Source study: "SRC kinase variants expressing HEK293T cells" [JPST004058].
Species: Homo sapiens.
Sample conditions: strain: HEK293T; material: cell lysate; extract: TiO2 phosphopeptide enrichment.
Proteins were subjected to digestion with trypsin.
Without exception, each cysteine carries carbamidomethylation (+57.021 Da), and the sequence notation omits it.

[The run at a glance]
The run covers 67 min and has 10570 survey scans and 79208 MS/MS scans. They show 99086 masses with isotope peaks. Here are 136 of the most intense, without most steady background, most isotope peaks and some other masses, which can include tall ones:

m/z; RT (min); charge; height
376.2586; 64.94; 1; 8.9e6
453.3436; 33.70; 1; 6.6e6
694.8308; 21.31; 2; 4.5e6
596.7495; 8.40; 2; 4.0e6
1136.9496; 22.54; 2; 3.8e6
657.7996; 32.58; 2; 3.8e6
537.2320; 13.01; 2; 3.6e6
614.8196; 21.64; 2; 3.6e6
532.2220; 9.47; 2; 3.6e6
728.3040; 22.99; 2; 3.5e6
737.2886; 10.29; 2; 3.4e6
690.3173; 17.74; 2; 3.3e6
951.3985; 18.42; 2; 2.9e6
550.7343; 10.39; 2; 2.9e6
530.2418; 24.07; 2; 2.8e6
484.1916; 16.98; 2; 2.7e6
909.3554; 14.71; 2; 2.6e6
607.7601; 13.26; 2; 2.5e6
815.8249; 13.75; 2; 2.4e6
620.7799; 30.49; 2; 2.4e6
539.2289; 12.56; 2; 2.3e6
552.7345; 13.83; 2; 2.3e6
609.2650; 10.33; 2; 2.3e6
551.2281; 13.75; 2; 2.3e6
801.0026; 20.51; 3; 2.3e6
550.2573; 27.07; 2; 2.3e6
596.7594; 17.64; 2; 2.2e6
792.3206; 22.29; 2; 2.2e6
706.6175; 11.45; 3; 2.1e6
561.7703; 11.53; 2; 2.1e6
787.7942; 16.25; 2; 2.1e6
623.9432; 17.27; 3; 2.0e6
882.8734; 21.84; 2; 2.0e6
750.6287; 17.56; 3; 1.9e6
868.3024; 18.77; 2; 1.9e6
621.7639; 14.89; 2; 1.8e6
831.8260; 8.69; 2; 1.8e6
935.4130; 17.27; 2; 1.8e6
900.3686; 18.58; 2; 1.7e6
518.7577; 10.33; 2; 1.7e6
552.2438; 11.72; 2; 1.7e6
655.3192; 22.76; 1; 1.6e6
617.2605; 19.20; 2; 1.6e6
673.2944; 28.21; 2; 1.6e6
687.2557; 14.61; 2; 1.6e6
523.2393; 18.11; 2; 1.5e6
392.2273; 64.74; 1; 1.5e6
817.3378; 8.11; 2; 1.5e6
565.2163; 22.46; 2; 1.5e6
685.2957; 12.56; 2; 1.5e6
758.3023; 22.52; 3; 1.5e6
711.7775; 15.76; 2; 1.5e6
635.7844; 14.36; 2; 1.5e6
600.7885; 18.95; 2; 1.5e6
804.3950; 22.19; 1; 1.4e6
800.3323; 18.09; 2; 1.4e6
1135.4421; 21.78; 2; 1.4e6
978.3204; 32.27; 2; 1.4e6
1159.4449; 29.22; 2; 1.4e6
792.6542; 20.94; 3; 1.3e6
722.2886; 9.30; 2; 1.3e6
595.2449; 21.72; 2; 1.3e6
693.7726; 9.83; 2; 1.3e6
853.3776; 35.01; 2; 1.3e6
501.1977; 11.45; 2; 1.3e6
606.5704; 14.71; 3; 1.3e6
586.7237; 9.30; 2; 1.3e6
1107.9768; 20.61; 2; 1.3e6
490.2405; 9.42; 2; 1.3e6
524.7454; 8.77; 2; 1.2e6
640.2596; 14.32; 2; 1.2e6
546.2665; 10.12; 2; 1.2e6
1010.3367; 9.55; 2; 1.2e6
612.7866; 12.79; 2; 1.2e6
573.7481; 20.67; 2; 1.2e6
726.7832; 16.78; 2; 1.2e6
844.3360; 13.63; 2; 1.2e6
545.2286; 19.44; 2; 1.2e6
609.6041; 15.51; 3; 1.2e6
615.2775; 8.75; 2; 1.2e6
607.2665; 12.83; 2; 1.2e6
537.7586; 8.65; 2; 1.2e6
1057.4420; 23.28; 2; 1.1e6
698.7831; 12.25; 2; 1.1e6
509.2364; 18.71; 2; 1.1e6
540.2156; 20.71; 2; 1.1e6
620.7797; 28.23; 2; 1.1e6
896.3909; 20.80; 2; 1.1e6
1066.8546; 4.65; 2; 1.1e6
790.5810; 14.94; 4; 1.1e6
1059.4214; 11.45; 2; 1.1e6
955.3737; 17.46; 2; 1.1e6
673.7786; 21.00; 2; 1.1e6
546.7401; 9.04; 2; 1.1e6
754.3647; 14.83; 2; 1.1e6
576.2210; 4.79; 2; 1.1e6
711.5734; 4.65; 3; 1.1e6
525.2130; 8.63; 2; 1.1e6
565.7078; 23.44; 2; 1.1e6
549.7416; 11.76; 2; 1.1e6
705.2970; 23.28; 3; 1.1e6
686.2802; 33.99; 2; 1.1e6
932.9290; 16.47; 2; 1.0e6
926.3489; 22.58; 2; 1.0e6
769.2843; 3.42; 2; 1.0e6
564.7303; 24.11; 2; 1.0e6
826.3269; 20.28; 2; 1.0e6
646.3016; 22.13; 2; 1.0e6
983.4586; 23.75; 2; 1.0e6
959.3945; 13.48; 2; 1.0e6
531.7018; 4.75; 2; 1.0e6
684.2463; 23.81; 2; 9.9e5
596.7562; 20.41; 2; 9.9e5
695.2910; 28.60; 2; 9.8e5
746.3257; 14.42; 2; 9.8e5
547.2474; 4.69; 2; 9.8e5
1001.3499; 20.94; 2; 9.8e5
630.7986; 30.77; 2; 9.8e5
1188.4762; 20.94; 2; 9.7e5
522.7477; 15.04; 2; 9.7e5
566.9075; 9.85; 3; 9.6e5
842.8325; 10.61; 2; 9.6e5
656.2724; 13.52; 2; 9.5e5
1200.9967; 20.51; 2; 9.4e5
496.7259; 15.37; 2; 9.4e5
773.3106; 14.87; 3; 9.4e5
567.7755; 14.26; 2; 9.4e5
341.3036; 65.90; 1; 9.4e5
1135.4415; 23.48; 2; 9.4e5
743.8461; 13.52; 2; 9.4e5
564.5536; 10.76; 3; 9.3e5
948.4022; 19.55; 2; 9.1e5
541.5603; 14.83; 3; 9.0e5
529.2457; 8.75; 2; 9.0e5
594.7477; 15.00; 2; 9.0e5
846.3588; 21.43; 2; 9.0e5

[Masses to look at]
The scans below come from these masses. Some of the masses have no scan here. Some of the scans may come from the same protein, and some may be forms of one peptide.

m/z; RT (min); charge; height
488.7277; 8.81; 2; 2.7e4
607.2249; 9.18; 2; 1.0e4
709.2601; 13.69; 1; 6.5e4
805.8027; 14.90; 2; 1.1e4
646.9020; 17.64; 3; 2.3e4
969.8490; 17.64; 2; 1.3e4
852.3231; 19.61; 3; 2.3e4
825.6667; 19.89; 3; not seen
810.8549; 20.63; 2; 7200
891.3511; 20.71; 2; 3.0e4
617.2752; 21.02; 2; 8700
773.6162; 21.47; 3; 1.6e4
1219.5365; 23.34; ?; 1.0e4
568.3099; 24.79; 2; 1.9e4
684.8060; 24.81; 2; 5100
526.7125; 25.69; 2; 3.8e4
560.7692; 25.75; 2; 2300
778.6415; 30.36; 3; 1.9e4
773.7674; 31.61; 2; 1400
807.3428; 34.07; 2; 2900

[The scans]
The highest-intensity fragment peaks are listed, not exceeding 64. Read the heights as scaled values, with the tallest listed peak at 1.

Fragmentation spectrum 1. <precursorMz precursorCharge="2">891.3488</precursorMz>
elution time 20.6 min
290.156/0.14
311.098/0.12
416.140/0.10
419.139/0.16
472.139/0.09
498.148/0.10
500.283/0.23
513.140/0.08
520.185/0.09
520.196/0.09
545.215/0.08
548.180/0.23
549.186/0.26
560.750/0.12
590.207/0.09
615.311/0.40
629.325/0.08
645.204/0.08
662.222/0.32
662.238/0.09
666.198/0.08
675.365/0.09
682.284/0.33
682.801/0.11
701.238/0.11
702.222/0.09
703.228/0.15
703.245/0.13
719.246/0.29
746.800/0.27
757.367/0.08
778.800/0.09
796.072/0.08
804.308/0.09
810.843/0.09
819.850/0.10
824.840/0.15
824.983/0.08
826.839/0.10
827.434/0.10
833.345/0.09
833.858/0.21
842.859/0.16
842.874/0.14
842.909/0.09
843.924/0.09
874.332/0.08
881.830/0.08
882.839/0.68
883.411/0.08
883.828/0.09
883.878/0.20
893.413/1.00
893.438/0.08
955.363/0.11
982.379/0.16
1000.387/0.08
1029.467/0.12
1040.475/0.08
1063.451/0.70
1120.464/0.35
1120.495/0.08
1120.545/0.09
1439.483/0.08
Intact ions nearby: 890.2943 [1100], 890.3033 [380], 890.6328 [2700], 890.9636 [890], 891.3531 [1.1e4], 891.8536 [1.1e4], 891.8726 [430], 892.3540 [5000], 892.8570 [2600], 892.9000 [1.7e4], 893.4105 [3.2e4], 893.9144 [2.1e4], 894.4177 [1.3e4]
Candidate: SSDEENGPPSS(ph)PDLDR
Confidence: 0.95
Other candidates: SSDEENGPPS(ph)SPDLDR, probability 0.05
Too few site-determining ions to place the modification firmly.
From: Proline-rich AKT1 substrate 1 (AKT1S1, Q96B36)
Annotated peaks (best match): 419.139 is b4, 520.185 is a5, 548.180 is b5, 615.311 is y5, 645.204 is b6-NH3, 662.222 is b6, 682.284 is y12++, 701.238 is b7-H2O, 702.222 is b7-NH3, 719.246 is b7, 746.800 is y13++, 804.308 is y14++, 882.839 is parent-NH3++, 982.379 is b10-H2O, 1000.387 is b10, 1063.451 is y9, 1120.464 is y10

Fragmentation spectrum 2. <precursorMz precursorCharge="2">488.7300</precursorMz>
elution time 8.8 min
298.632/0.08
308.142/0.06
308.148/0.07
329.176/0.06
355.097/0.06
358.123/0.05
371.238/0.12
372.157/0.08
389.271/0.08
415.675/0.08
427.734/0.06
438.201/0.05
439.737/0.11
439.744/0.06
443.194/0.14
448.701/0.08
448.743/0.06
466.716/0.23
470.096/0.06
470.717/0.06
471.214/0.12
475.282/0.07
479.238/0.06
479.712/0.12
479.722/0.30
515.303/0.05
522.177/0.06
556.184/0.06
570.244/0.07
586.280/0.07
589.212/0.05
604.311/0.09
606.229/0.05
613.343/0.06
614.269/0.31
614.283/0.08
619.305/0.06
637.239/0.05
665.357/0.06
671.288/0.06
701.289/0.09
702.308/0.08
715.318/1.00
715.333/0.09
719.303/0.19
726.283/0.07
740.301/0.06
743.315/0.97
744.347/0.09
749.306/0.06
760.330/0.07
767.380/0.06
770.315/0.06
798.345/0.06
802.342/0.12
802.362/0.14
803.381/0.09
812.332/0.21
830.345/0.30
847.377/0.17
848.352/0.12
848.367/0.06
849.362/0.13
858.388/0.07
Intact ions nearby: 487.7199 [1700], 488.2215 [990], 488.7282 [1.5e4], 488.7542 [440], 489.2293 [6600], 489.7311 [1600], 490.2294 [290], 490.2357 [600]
Candidate: TRIY(ph)ESK
Confidence: 0.65
Other candidates: RTIY(ph)ESK, probability 0.15
More than one peptide fits the precursor and some of the fragments.
Annotated peaks (best match): 298.632 is b4-H2O++, 371.238 is b3, 372.157 is b5++, 415.675 is b6++, 438.201 is y6++, 439.737 is parent-H3PO4++, 479.722 is parent-H2O++, 606.229 is y4, 614.269 is b4, 701.289 is y5-H2O, 715.318 is a5, 719.303 is y5, 726.283 is b5-NH3, 743.315 is b5, 812.332 is b6-H2O, 830.345 is b6, 858.388 is y6-NH3

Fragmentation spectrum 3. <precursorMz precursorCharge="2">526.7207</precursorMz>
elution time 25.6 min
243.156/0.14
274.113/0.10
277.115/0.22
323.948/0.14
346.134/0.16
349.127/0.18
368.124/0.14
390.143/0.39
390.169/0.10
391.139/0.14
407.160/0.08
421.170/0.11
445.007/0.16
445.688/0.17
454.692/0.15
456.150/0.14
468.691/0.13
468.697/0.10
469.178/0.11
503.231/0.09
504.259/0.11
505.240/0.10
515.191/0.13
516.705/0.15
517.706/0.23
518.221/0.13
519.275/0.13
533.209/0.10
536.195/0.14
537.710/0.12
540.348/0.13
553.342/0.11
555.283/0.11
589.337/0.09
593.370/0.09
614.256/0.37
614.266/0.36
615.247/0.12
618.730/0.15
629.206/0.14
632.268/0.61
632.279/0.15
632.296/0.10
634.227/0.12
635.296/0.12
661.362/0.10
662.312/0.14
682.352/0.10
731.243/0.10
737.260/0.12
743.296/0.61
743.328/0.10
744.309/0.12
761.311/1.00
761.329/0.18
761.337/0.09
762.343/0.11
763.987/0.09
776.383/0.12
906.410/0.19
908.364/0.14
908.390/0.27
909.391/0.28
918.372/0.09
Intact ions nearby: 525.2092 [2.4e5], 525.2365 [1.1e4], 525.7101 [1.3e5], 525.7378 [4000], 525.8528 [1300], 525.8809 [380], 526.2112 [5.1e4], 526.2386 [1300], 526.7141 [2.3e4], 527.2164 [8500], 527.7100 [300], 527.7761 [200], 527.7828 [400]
Candidate: GSFEEIY(ph)K
Confidence: 0.99
From: Ras-related protein R-Ras2 (RRAS2, P62070)
Annotated peaks: 390.143 is y2, 421.170 is b4, 445.688 is y6-H2O++, 454.692 is y6++, 503.231 is y3, 517.706 is parent-H2O++, 614.256 is y4-H2O, 615.247 is y4-NH3, 632.268 is y4, 743.296 is y5-H2O, 761.311 is y5, 908.390 is y6, 909.391 is y6 iso1

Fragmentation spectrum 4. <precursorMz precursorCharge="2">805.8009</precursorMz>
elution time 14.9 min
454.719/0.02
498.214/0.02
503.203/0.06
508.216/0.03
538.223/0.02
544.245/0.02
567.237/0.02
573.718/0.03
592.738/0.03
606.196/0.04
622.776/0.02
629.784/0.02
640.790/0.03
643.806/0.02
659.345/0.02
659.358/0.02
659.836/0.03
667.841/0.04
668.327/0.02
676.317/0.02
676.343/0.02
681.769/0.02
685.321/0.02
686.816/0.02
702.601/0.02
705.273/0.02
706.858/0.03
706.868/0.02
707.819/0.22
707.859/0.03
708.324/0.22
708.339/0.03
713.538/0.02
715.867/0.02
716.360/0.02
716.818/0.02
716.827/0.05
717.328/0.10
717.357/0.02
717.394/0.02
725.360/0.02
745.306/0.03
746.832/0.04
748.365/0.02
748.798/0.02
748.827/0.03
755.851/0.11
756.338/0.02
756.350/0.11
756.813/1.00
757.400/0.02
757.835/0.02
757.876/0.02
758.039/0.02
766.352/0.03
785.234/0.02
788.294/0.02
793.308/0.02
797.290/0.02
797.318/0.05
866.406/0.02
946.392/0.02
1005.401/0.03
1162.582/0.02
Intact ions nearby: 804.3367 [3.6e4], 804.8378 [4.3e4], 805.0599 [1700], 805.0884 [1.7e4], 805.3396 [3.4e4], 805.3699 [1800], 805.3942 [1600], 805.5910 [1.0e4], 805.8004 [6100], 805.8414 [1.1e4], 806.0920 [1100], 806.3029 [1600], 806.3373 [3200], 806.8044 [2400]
Candidate: no peptide assigned

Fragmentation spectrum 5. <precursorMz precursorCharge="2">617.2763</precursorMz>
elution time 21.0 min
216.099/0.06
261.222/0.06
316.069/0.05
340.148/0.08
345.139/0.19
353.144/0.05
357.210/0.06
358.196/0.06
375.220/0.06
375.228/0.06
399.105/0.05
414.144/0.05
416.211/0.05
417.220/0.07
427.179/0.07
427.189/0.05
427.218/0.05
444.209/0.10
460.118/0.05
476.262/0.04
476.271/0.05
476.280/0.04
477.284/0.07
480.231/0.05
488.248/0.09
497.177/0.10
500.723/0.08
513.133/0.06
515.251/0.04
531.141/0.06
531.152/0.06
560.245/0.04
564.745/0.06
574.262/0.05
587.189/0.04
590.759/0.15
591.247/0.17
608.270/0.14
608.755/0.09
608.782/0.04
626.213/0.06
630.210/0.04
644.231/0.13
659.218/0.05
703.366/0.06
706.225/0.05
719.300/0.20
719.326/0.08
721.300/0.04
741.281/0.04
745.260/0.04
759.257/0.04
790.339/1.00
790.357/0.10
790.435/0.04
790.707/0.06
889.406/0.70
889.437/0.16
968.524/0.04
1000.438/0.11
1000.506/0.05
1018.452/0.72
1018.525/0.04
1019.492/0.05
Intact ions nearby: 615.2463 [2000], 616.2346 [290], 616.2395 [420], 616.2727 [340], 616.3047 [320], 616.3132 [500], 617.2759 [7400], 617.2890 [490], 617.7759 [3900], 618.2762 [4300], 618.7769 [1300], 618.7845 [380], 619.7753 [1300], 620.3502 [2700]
Candidate: SQEVAY(ph)TDIK
Confidence: 0.99
From: Glycogen synthase kinase-3 alpha (GSK3A, P49840)
Annotated peaks: 216.099 is b2, 345.139 is b3, 357.210 is y3-H2O, 358.196 is y3-NH3, 375.220 is y3, 414.144 is int(VAY(ph)), 416.211 is a4, 427.179 is b4-NH3, 444.209 is b4, 476.271 is y4, 500.723 is y8-H2O++, 515.251 is b5, 531.152 is int(AY(ph)TD), 564.745 is y9-H2O++, 608.270 is parent-H2O++, 608.755 is parent-NH3++, 719.300 is y5, 790.339 is y6, 889.406 is y7, 1000.438 is y8-H2O, 1018.452 is y8

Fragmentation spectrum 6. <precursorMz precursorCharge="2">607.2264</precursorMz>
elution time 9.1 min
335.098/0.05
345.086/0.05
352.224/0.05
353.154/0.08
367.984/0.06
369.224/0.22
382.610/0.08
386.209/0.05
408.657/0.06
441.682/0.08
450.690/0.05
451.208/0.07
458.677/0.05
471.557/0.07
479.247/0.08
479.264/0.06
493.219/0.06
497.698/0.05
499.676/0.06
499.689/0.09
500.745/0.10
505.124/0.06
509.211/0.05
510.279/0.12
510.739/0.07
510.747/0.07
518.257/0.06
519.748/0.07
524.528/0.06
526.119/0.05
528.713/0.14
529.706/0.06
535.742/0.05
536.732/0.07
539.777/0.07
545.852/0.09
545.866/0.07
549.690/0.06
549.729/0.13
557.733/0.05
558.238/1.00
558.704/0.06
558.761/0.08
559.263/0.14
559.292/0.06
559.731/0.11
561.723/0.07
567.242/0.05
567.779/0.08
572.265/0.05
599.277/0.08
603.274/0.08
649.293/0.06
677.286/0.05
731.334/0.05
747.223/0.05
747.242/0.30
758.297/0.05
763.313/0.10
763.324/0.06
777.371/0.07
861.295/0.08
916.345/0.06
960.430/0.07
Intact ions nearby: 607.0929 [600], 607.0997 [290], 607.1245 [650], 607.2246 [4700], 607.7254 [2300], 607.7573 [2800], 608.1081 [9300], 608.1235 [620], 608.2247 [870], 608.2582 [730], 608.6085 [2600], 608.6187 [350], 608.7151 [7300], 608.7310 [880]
Candidate: SGAHS(ph)SAS(ph)PPR
Confidence: 0.55
Other candidates: SGAHSS(ph)AS(ph)PPR, probability 0.30
Too few site-determining ions to place the modification firmly.
From: Negative elongation factor E (NELFE, P18615)
Annotated peaks (best match): 353.154 is b4, 369.224 is y3, 450.690 is y8-H3PO4++, 499.676 is y8++, 509.211 is b6-H3PO4, 558.238 is parent-H3PO4++, 747.242 is b8-H3PO4, 763.313 is y7-H3PO4, 861.295 is y7

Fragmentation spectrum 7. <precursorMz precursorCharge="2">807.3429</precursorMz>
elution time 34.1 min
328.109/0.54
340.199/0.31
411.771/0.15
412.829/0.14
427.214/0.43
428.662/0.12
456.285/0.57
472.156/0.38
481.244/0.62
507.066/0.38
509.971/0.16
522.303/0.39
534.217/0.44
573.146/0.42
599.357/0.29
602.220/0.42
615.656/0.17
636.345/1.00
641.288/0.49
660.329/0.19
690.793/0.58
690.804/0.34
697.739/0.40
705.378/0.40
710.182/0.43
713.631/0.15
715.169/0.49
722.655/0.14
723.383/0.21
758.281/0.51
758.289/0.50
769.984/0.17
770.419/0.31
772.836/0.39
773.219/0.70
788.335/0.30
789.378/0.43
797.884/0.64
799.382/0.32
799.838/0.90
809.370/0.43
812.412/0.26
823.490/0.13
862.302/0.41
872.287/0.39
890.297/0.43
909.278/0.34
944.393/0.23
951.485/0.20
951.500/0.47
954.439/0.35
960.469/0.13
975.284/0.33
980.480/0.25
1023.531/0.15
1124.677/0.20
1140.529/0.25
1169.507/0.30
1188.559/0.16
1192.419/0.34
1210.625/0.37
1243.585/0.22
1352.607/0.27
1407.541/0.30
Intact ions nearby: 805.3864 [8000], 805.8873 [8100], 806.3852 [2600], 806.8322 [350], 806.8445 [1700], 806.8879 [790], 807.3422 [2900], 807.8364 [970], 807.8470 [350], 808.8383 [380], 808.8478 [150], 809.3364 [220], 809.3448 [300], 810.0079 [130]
Candidate: TMDY(ph)AEVSNTFVR with an M+1 precursor
Confidence: 0.60
From: DNA-directed RNA polymerase III subunit RPC3 (POLR3C, Q9BUI4), if the peptide is right
Annotated peaks: 522.303 is y4, 573.146 is b4-H2O, 636.345 is y5, 690.793 is y11++, 723.383 is y6, 773.219 is b6-H2O, 862.302 is a7, 872.287 is b7-H2O, 890.297 is b7, 951.485 is y8, 1192.419 is b10

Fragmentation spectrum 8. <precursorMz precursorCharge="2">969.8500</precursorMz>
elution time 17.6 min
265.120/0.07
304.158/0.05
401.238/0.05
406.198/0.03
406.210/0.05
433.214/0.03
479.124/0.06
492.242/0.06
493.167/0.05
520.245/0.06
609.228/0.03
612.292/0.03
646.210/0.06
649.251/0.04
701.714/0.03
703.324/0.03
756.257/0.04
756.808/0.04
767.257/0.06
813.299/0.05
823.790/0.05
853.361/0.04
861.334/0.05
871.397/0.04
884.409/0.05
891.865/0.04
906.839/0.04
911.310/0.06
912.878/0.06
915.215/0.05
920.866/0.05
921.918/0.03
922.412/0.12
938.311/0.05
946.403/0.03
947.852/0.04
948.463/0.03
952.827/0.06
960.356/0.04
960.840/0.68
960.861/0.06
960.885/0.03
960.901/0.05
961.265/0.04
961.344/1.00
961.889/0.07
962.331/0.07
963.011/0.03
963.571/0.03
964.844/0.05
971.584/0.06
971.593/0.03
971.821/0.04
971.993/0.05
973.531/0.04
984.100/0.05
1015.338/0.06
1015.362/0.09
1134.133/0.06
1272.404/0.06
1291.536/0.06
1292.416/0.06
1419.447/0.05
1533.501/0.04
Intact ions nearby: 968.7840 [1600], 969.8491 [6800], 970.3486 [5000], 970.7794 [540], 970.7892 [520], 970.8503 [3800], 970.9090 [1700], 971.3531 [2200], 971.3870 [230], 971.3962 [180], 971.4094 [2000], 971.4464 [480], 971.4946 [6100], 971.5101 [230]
Candidate: EYINECDSDY(ph)HEER
Confidence: 0.90
From: Ubiquitin carboxyl-terminal hydrolase 9X (USP9X, Q93008)
Annotated peaks: 265.120 is a2, 304.158 is y2, 406.198 is b3, 520.245 is b4, 701.714 is y10-NH3++, 767.257 is y11++, 813.299 is y5, 823.790 is y12++, 911.310 is y6-NH3, 920.866 is parent-H3PO4++, 960.840 is parent-H2O++, 961.344 is parent-NH3++, 1015.362 is y7, 1272.404 is y9-H2O, 1419.447 is y10, 1533.501 is y11

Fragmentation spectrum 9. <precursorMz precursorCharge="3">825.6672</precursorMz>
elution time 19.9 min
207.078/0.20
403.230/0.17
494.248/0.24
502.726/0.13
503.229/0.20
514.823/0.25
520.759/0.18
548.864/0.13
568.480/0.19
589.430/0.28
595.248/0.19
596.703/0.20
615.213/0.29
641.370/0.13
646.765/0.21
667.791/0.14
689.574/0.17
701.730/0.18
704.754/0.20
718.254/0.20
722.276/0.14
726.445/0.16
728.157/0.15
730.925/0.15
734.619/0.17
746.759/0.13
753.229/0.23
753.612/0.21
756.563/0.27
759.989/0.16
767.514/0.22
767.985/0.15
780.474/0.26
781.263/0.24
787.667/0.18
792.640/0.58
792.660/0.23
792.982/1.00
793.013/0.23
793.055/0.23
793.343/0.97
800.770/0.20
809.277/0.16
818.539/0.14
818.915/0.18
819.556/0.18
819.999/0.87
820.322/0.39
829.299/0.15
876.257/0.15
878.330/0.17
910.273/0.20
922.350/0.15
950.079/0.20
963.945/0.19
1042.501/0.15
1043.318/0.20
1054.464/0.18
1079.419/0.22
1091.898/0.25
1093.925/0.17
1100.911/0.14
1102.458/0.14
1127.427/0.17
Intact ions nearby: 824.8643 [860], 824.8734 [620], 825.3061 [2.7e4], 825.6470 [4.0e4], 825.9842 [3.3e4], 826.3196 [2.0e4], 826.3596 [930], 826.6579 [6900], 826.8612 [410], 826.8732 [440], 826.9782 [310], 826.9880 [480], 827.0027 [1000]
Candidate: RTEARS(ph)S(ph)DEENGPPSSPDLDR
Confidence: 0.30
Other candidates: RT(ph)EARSS(ph)DEENGPPSSPDLDR, probability 0.15; RT(ph)EARS(ph)SDEENGPPSSPDLDR, probability 0.10
Too few site-determining ions to place the modification firmly.
From: Proline-rich AKT1 substrate 1 (AKT1S1, Q96B36), if the peptide is right
Annotated peaks (best match): 403.230 is y3, 520.759 is y10++, 596.703 is b9++, 718.254 is b11++, 746.759 is b12++, 793.013 is parent-H3PO4+++, 819.999 is parent-NH3+++, 878.330 is b15-H2O++, 1100.911 is y19-NH3++

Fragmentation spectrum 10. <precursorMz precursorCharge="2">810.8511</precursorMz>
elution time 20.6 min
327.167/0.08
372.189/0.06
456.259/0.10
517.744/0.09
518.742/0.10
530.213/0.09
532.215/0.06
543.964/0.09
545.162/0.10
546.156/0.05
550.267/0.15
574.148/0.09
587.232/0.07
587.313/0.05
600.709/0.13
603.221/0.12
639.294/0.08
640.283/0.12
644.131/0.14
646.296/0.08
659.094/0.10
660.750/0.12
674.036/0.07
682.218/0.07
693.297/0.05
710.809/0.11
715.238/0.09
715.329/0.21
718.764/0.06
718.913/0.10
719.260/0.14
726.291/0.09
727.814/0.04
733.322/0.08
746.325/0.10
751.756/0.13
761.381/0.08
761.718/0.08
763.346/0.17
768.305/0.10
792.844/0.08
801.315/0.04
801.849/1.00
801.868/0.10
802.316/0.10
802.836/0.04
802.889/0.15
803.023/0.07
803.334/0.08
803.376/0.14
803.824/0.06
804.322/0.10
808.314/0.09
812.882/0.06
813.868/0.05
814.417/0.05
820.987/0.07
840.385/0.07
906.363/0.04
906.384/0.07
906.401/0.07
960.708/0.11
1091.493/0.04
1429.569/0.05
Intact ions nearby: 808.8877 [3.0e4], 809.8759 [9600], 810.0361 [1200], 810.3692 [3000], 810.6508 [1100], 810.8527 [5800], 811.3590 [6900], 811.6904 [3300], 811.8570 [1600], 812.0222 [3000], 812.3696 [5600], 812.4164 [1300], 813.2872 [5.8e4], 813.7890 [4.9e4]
Candidate: EVDGEGKPY(ph)YEVR
Confidence: 0.50
Other candidates: EVDGEGKPYY(ph)EVR, probability 0.40
Too few site-determining ions to place the modification firmly.
From: Dipeptidyl peptidase 3 (DPP3, Q9NY33)
Annotated peaks (best match): 372.189 is int(GEGK), 517.744 is y7++, 530.213 is b5, 587.232 is b6, 639.294 is y10++, 715.329 is b7, 746.325 is y12++, 801.849 is parent-H2O++, 906.384 is y6, 1091.493 is y8, 1429.569 is b12-NH3

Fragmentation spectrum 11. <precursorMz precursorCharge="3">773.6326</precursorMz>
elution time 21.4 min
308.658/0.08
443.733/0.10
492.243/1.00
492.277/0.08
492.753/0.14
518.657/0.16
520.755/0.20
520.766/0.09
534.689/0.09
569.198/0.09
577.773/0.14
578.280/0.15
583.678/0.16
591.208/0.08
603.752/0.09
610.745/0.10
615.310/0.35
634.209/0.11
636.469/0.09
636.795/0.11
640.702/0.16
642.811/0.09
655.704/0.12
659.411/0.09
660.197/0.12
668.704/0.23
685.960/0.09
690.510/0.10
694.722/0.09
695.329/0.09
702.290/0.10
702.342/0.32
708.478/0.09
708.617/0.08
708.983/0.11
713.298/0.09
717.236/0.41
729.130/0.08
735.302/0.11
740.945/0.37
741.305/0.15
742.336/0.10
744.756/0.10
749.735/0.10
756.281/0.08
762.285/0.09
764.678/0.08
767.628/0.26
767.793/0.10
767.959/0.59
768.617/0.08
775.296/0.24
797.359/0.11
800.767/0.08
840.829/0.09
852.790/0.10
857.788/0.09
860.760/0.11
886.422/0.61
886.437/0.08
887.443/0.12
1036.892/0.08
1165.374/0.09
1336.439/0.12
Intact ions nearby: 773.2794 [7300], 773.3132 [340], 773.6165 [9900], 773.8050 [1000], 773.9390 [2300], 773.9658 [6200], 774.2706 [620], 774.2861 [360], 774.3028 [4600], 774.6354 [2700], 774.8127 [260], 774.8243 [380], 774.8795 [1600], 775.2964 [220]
Candidate: T(ph)EARSS(ph)DEENGPPSSPDLDR
Confidence: 0.35
Other candidates: T(ph)EARS(ph)SDEENGPPSSPDLDR, probability 0.30; TEARS(ph)S(ph)DEENGPPSSPDLDR, probability 0.25
Too few site-determining ions to place the modification firmly.
From: Proline-rich AKT1 substrate 1 (AKT1S1, Q96B36)
Annotated peaks (best match): 492.243 is y9++, 518.657 is b8++, 520.755 is y10++, 577.773 is y11++, 578.280 is y11++ iso1, 591.208 is b10-H3PO4++, 615.310 is y5, 660.197 is b11-NH3++, 668.704 is b11++, 702.342 is y6, 713.298 is y19+++, 717.236 is b12++, 767.628 is parent-H2O+++, 767.959 is parent-NH3+++, 800.767 is b14-NH3++, 852.790 is b15++, 886.422 is y8

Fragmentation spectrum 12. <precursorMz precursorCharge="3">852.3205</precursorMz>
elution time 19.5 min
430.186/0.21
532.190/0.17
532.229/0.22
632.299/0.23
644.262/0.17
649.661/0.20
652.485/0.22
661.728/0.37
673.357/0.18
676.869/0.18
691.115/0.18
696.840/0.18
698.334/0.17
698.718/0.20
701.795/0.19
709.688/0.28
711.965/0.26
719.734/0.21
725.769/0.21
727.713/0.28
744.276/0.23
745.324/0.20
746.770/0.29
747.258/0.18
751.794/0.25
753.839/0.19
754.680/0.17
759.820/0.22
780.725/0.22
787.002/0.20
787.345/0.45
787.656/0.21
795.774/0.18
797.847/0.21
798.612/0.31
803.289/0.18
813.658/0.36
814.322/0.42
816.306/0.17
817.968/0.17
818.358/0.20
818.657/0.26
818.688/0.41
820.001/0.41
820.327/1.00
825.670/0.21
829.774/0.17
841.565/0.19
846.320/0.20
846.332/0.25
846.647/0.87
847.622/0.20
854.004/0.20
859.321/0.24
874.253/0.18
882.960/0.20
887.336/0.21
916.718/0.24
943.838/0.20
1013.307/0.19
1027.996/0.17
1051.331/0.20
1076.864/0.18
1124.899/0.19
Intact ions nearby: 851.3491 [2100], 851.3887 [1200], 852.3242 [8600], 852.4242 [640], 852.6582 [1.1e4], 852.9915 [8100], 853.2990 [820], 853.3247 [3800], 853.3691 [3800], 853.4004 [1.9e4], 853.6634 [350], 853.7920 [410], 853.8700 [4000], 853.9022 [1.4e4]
Candidate: none found

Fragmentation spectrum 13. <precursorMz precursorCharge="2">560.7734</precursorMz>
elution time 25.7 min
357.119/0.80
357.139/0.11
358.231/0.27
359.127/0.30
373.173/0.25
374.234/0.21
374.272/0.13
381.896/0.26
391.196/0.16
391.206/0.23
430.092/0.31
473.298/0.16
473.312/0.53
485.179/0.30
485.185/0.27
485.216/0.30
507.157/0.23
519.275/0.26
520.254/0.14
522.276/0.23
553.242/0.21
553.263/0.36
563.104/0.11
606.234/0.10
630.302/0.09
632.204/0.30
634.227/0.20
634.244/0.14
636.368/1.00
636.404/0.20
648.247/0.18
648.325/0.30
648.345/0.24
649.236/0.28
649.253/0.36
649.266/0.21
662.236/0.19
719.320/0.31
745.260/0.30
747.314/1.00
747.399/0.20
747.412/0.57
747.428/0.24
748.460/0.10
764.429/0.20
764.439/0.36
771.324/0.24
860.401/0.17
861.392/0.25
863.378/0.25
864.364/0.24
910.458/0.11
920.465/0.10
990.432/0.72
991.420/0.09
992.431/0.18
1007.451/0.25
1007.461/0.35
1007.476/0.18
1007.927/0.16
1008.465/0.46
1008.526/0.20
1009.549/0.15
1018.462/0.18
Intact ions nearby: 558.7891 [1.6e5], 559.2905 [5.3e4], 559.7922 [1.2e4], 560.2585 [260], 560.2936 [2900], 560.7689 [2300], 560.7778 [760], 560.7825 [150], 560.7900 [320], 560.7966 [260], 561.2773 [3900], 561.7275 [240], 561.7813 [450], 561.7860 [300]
Candidate: IY(ph)QYVINK
Confidence: 0.99
From: CTP synthase 1 (CTPS1, P17812)
Annotated peaks: 357.119 is b2, 374.234 is y3, 391.196 is int(QYV), 473.312 is y4, 485.179 is b3, 634.227 is int(Y(ph)QYV), 636.368 is y5, 648.247 is b4, 719.320 is a5, 747.314 is b5, 747.399 is y6-NH3, 764.429 is y6, 860.401 is b6, 990.432 is y7-NH3, 1007.461 is y7

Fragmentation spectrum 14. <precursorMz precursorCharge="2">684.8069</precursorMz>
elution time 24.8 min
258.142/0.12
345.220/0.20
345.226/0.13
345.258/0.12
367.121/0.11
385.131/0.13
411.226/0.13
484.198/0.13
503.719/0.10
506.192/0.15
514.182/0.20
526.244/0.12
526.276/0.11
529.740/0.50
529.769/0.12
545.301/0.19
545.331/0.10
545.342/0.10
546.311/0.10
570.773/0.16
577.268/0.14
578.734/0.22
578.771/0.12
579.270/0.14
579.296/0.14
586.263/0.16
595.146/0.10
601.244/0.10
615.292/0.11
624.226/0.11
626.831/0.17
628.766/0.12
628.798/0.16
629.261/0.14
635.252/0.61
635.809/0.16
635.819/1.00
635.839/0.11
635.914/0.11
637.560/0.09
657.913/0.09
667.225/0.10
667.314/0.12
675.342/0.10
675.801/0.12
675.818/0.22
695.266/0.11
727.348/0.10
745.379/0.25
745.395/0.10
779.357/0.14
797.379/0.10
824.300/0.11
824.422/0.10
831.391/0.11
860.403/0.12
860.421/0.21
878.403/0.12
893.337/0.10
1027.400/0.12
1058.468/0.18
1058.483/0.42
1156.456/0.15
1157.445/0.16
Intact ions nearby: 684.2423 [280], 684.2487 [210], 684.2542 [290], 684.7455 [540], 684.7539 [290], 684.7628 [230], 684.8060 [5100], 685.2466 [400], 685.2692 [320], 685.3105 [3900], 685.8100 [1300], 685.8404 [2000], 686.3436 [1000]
Candidate: LVES(ph)DAEAEAVR
Confidence: 0.99
From: Crooked neck-like protein 1 (CRNKL1, Q9BZJ0)
Annotated peaks: 345.226 is y3, 411.226 is b4-H3PO4, 526.244 is b5-H3PO4, 529.740 is y10-H3PO4++, 545.301 is y5, 578.734 is y10++, 579.270 is y11-H3PO4++, 624.226 is b5, 635.819 is parent-H3PO4++, 675.801 is parent-H2O++, 695.266 is b6, 745.379 is y7, 797.379 is b8-H3PO4, 824.300 is b7, 860.403 is y8, 1027.400 is y9, 1058.468 is y10-H3PO4, 1156.456 is y10

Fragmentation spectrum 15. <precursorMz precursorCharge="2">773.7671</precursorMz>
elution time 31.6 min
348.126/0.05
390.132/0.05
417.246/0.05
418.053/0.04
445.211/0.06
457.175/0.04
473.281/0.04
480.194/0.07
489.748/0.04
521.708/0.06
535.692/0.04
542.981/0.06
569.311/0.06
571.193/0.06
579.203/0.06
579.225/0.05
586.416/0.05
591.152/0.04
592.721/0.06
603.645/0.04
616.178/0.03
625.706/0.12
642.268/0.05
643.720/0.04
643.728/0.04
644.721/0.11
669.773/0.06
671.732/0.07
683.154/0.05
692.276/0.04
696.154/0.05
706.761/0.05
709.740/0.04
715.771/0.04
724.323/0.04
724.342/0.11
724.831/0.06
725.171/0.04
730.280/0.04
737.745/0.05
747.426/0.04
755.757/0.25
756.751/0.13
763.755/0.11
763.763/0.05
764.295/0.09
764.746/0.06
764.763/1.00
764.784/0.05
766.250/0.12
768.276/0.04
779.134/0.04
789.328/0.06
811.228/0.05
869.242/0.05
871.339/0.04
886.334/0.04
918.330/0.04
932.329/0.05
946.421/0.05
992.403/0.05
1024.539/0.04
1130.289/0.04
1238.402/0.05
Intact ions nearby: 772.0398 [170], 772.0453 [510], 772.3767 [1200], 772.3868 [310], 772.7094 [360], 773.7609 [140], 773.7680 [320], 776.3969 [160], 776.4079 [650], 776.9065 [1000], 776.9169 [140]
Candidate: Y(ph)DEFHDY(ph)LER
Confidence: 0.60
From: Ubiquitin carboxyl-terminal hydrolase 47 (USP47, Q96K76), if the peptide is right
Annotated peaks: 417.246 is y3, 521.708 is y7-NH3++, 642.268 is y4-H2O, 643.728 is y9-NH3++, 764.763 is parent-H2O++, 869.242 is b6-H2O, 1130.289 is b7

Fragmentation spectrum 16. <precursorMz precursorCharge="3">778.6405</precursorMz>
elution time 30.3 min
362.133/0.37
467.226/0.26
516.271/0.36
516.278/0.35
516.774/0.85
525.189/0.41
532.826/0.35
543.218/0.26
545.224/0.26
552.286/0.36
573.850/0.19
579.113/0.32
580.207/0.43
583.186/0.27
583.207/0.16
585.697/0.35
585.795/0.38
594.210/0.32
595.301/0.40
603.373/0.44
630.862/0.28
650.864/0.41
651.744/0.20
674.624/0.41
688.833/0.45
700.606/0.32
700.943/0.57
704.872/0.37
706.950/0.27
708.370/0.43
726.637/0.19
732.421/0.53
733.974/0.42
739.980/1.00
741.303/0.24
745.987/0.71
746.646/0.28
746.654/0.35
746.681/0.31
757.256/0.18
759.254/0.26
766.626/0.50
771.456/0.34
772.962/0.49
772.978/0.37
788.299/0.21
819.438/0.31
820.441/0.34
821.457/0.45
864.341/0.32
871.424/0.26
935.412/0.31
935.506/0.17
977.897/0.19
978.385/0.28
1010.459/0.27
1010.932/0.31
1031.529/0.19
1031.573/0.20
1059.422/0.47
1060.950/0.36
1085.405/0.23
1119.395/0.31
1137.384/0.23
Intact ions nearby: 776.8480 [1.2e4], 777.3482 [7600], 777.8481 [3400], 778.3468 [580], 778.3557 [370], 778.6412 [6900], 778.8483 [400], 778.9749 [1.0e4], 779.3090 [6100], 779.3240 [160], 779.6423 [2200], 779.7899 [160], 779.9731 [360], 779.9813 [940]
Candidate: DTYSDRS(ph)GSSS(ph)PDSEITELK
Confidence: 0.25
Other candidates: DTYSDRSGS(ph)SS(ph)PDSEITELK, probability 0.15; DTYSDRS(ph)GS(ph)SSPDSEITELK, probability 0.15; DTYSDRS(ph)GSS(ph)SPDSEITELK, probability 0.10
Too few site-determining ions to place the modification firmly.
From: CTP synthase 1 (CTPS1, P17812), if the peptide is right
Annotated peaks (best match): 362.133 is b3-H2O, 516.271 is y9++, 525.189 is b9++, 603.373 is y5, 651.744 is b12-H3PO4++, 732.421 is y6, 745.987 is parent-H3PO4+++, 772.962 is parent-NH3+++, 819.438 is y7, 864.341 is b8-H3PO4, 977.897 is y17++, 1031.529 is y9, 1059.422 is y18++, 1060.950 is y19-H3PO4++, 1085.405 is b19-H2O++

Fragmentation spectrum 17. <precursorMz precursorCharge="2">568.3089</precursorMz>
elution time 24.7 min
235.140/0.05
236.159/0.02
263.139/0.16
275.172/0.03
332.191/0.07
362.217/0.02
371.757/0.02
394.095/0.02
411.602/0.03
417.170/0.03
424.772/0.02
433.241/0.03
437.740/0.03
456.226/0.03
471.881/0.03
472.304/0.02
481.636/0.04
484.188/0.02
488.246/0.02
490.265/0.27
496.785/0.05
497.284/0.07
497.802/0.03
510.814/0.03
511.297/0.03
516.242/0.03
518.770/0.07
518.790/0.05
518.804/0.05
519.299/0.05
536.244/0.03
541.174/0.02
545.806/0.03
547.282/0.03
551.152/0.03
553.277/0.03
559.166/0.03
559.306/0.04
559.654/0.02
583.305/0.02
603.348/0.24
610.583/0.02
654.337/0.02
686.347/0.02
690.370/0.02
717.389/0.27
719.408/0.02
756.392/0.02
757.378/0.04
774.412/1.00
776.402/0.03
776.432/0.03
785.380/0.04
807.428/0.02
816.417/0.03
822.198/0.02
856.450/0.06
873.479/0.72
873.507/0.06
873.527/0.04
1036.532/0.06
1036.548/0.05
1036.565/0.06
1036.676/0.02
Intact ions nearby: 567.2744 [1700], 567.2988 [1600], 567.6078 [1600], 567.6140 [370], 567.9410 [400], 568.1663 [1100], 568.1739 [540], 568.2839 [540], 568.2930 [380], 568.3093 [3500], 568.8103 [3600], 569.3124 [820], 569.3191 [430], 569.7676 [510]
Candidate: VYVGNLGTGAGK
Confidence: 0.99
From: Serine/arginine-rich splicing factor 7 (SRSF7, Q16629)
Annotated peaks: 235.140 is a2, 263.139 is b2, 275.172 is y3, 332.191 is y4, 433.241 is y5, 490.265 is y6, 516.242 is b5-NH3, 518.770 is y11++, 559.306 is parent-H2O++, 603.348 is y7, 686.347 is b7-NH3, 717.389 is y8, 756.392 is y9-H2O, 757.378 is y9-NH3, 774.412 is y9, 856.450 is y10-NH3, 873.479 is y10, 1036.548 is y11

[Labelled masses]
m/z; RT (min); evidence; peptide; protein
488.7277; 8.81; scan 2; TRIY(ph)ESK (uncertain); -
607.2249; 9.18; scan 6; SGAHS(ph)SAS(ph)PPR (site uncertain); NELFE
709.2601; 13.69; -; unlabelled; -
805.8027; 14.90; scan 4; unlabelled; -
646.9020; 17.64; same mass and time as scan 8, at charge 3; EYINECDSDY(ph)HEER; USP9X
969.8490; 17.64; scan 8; EYINECDSDY(ph)HEER; USP9X
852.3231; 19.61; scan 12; unlabelled; -
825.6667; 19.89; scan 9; RTEARS(ph)S(ph)DEENGPPSSPDLDR (only a guess); AKT1S1, if the peptide is right
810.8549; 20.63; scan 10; EVDGEGKPY(ph)YEVR (site uncertain); DPP3
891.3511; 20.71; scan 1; SSDEENGPPSS(ph)PDLDR (site uncertain); AKT1S1
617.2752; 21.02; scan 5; SQEVAY(ph)TDIK; GSK3A
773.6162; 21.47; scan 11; T(ph)EARSS(ph)DEENGPPSSPDLDR (site uncertain); AKT1S1
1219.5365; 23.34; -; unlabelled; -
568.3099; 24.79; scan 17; VYVGNLGTGAGK; SRSF7
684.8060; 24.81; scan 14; LVES(ph)DAEAEAVR; CRNKL1
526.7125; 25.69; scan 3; GSFEEIY(ph)K; RRAS2
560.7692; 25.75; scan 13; IY(ph)QYVINK; CTPS1
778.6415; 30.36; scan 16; DTYSDRS(ph)GSSS(ph)PDSEITELK (only a guess); CTPS1, if the peptide is right
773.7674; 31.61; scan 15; Y(ph)DEFHDY(ph)LER (uncertain); USP47, if the peptide is right
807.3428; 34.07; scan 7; TMDY(ph)AEVSNTFVR with an M+1 precursor (uncertain); POLR3C, if the peptide is right

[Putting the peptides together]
- Scans 1 and 11: 2 peptides of Proline-rich AKT1 substrate 1 (AKT1S1, Q96B36). These scans cover residues 198-217 of its 256 residues. Scan 9 may belong here too.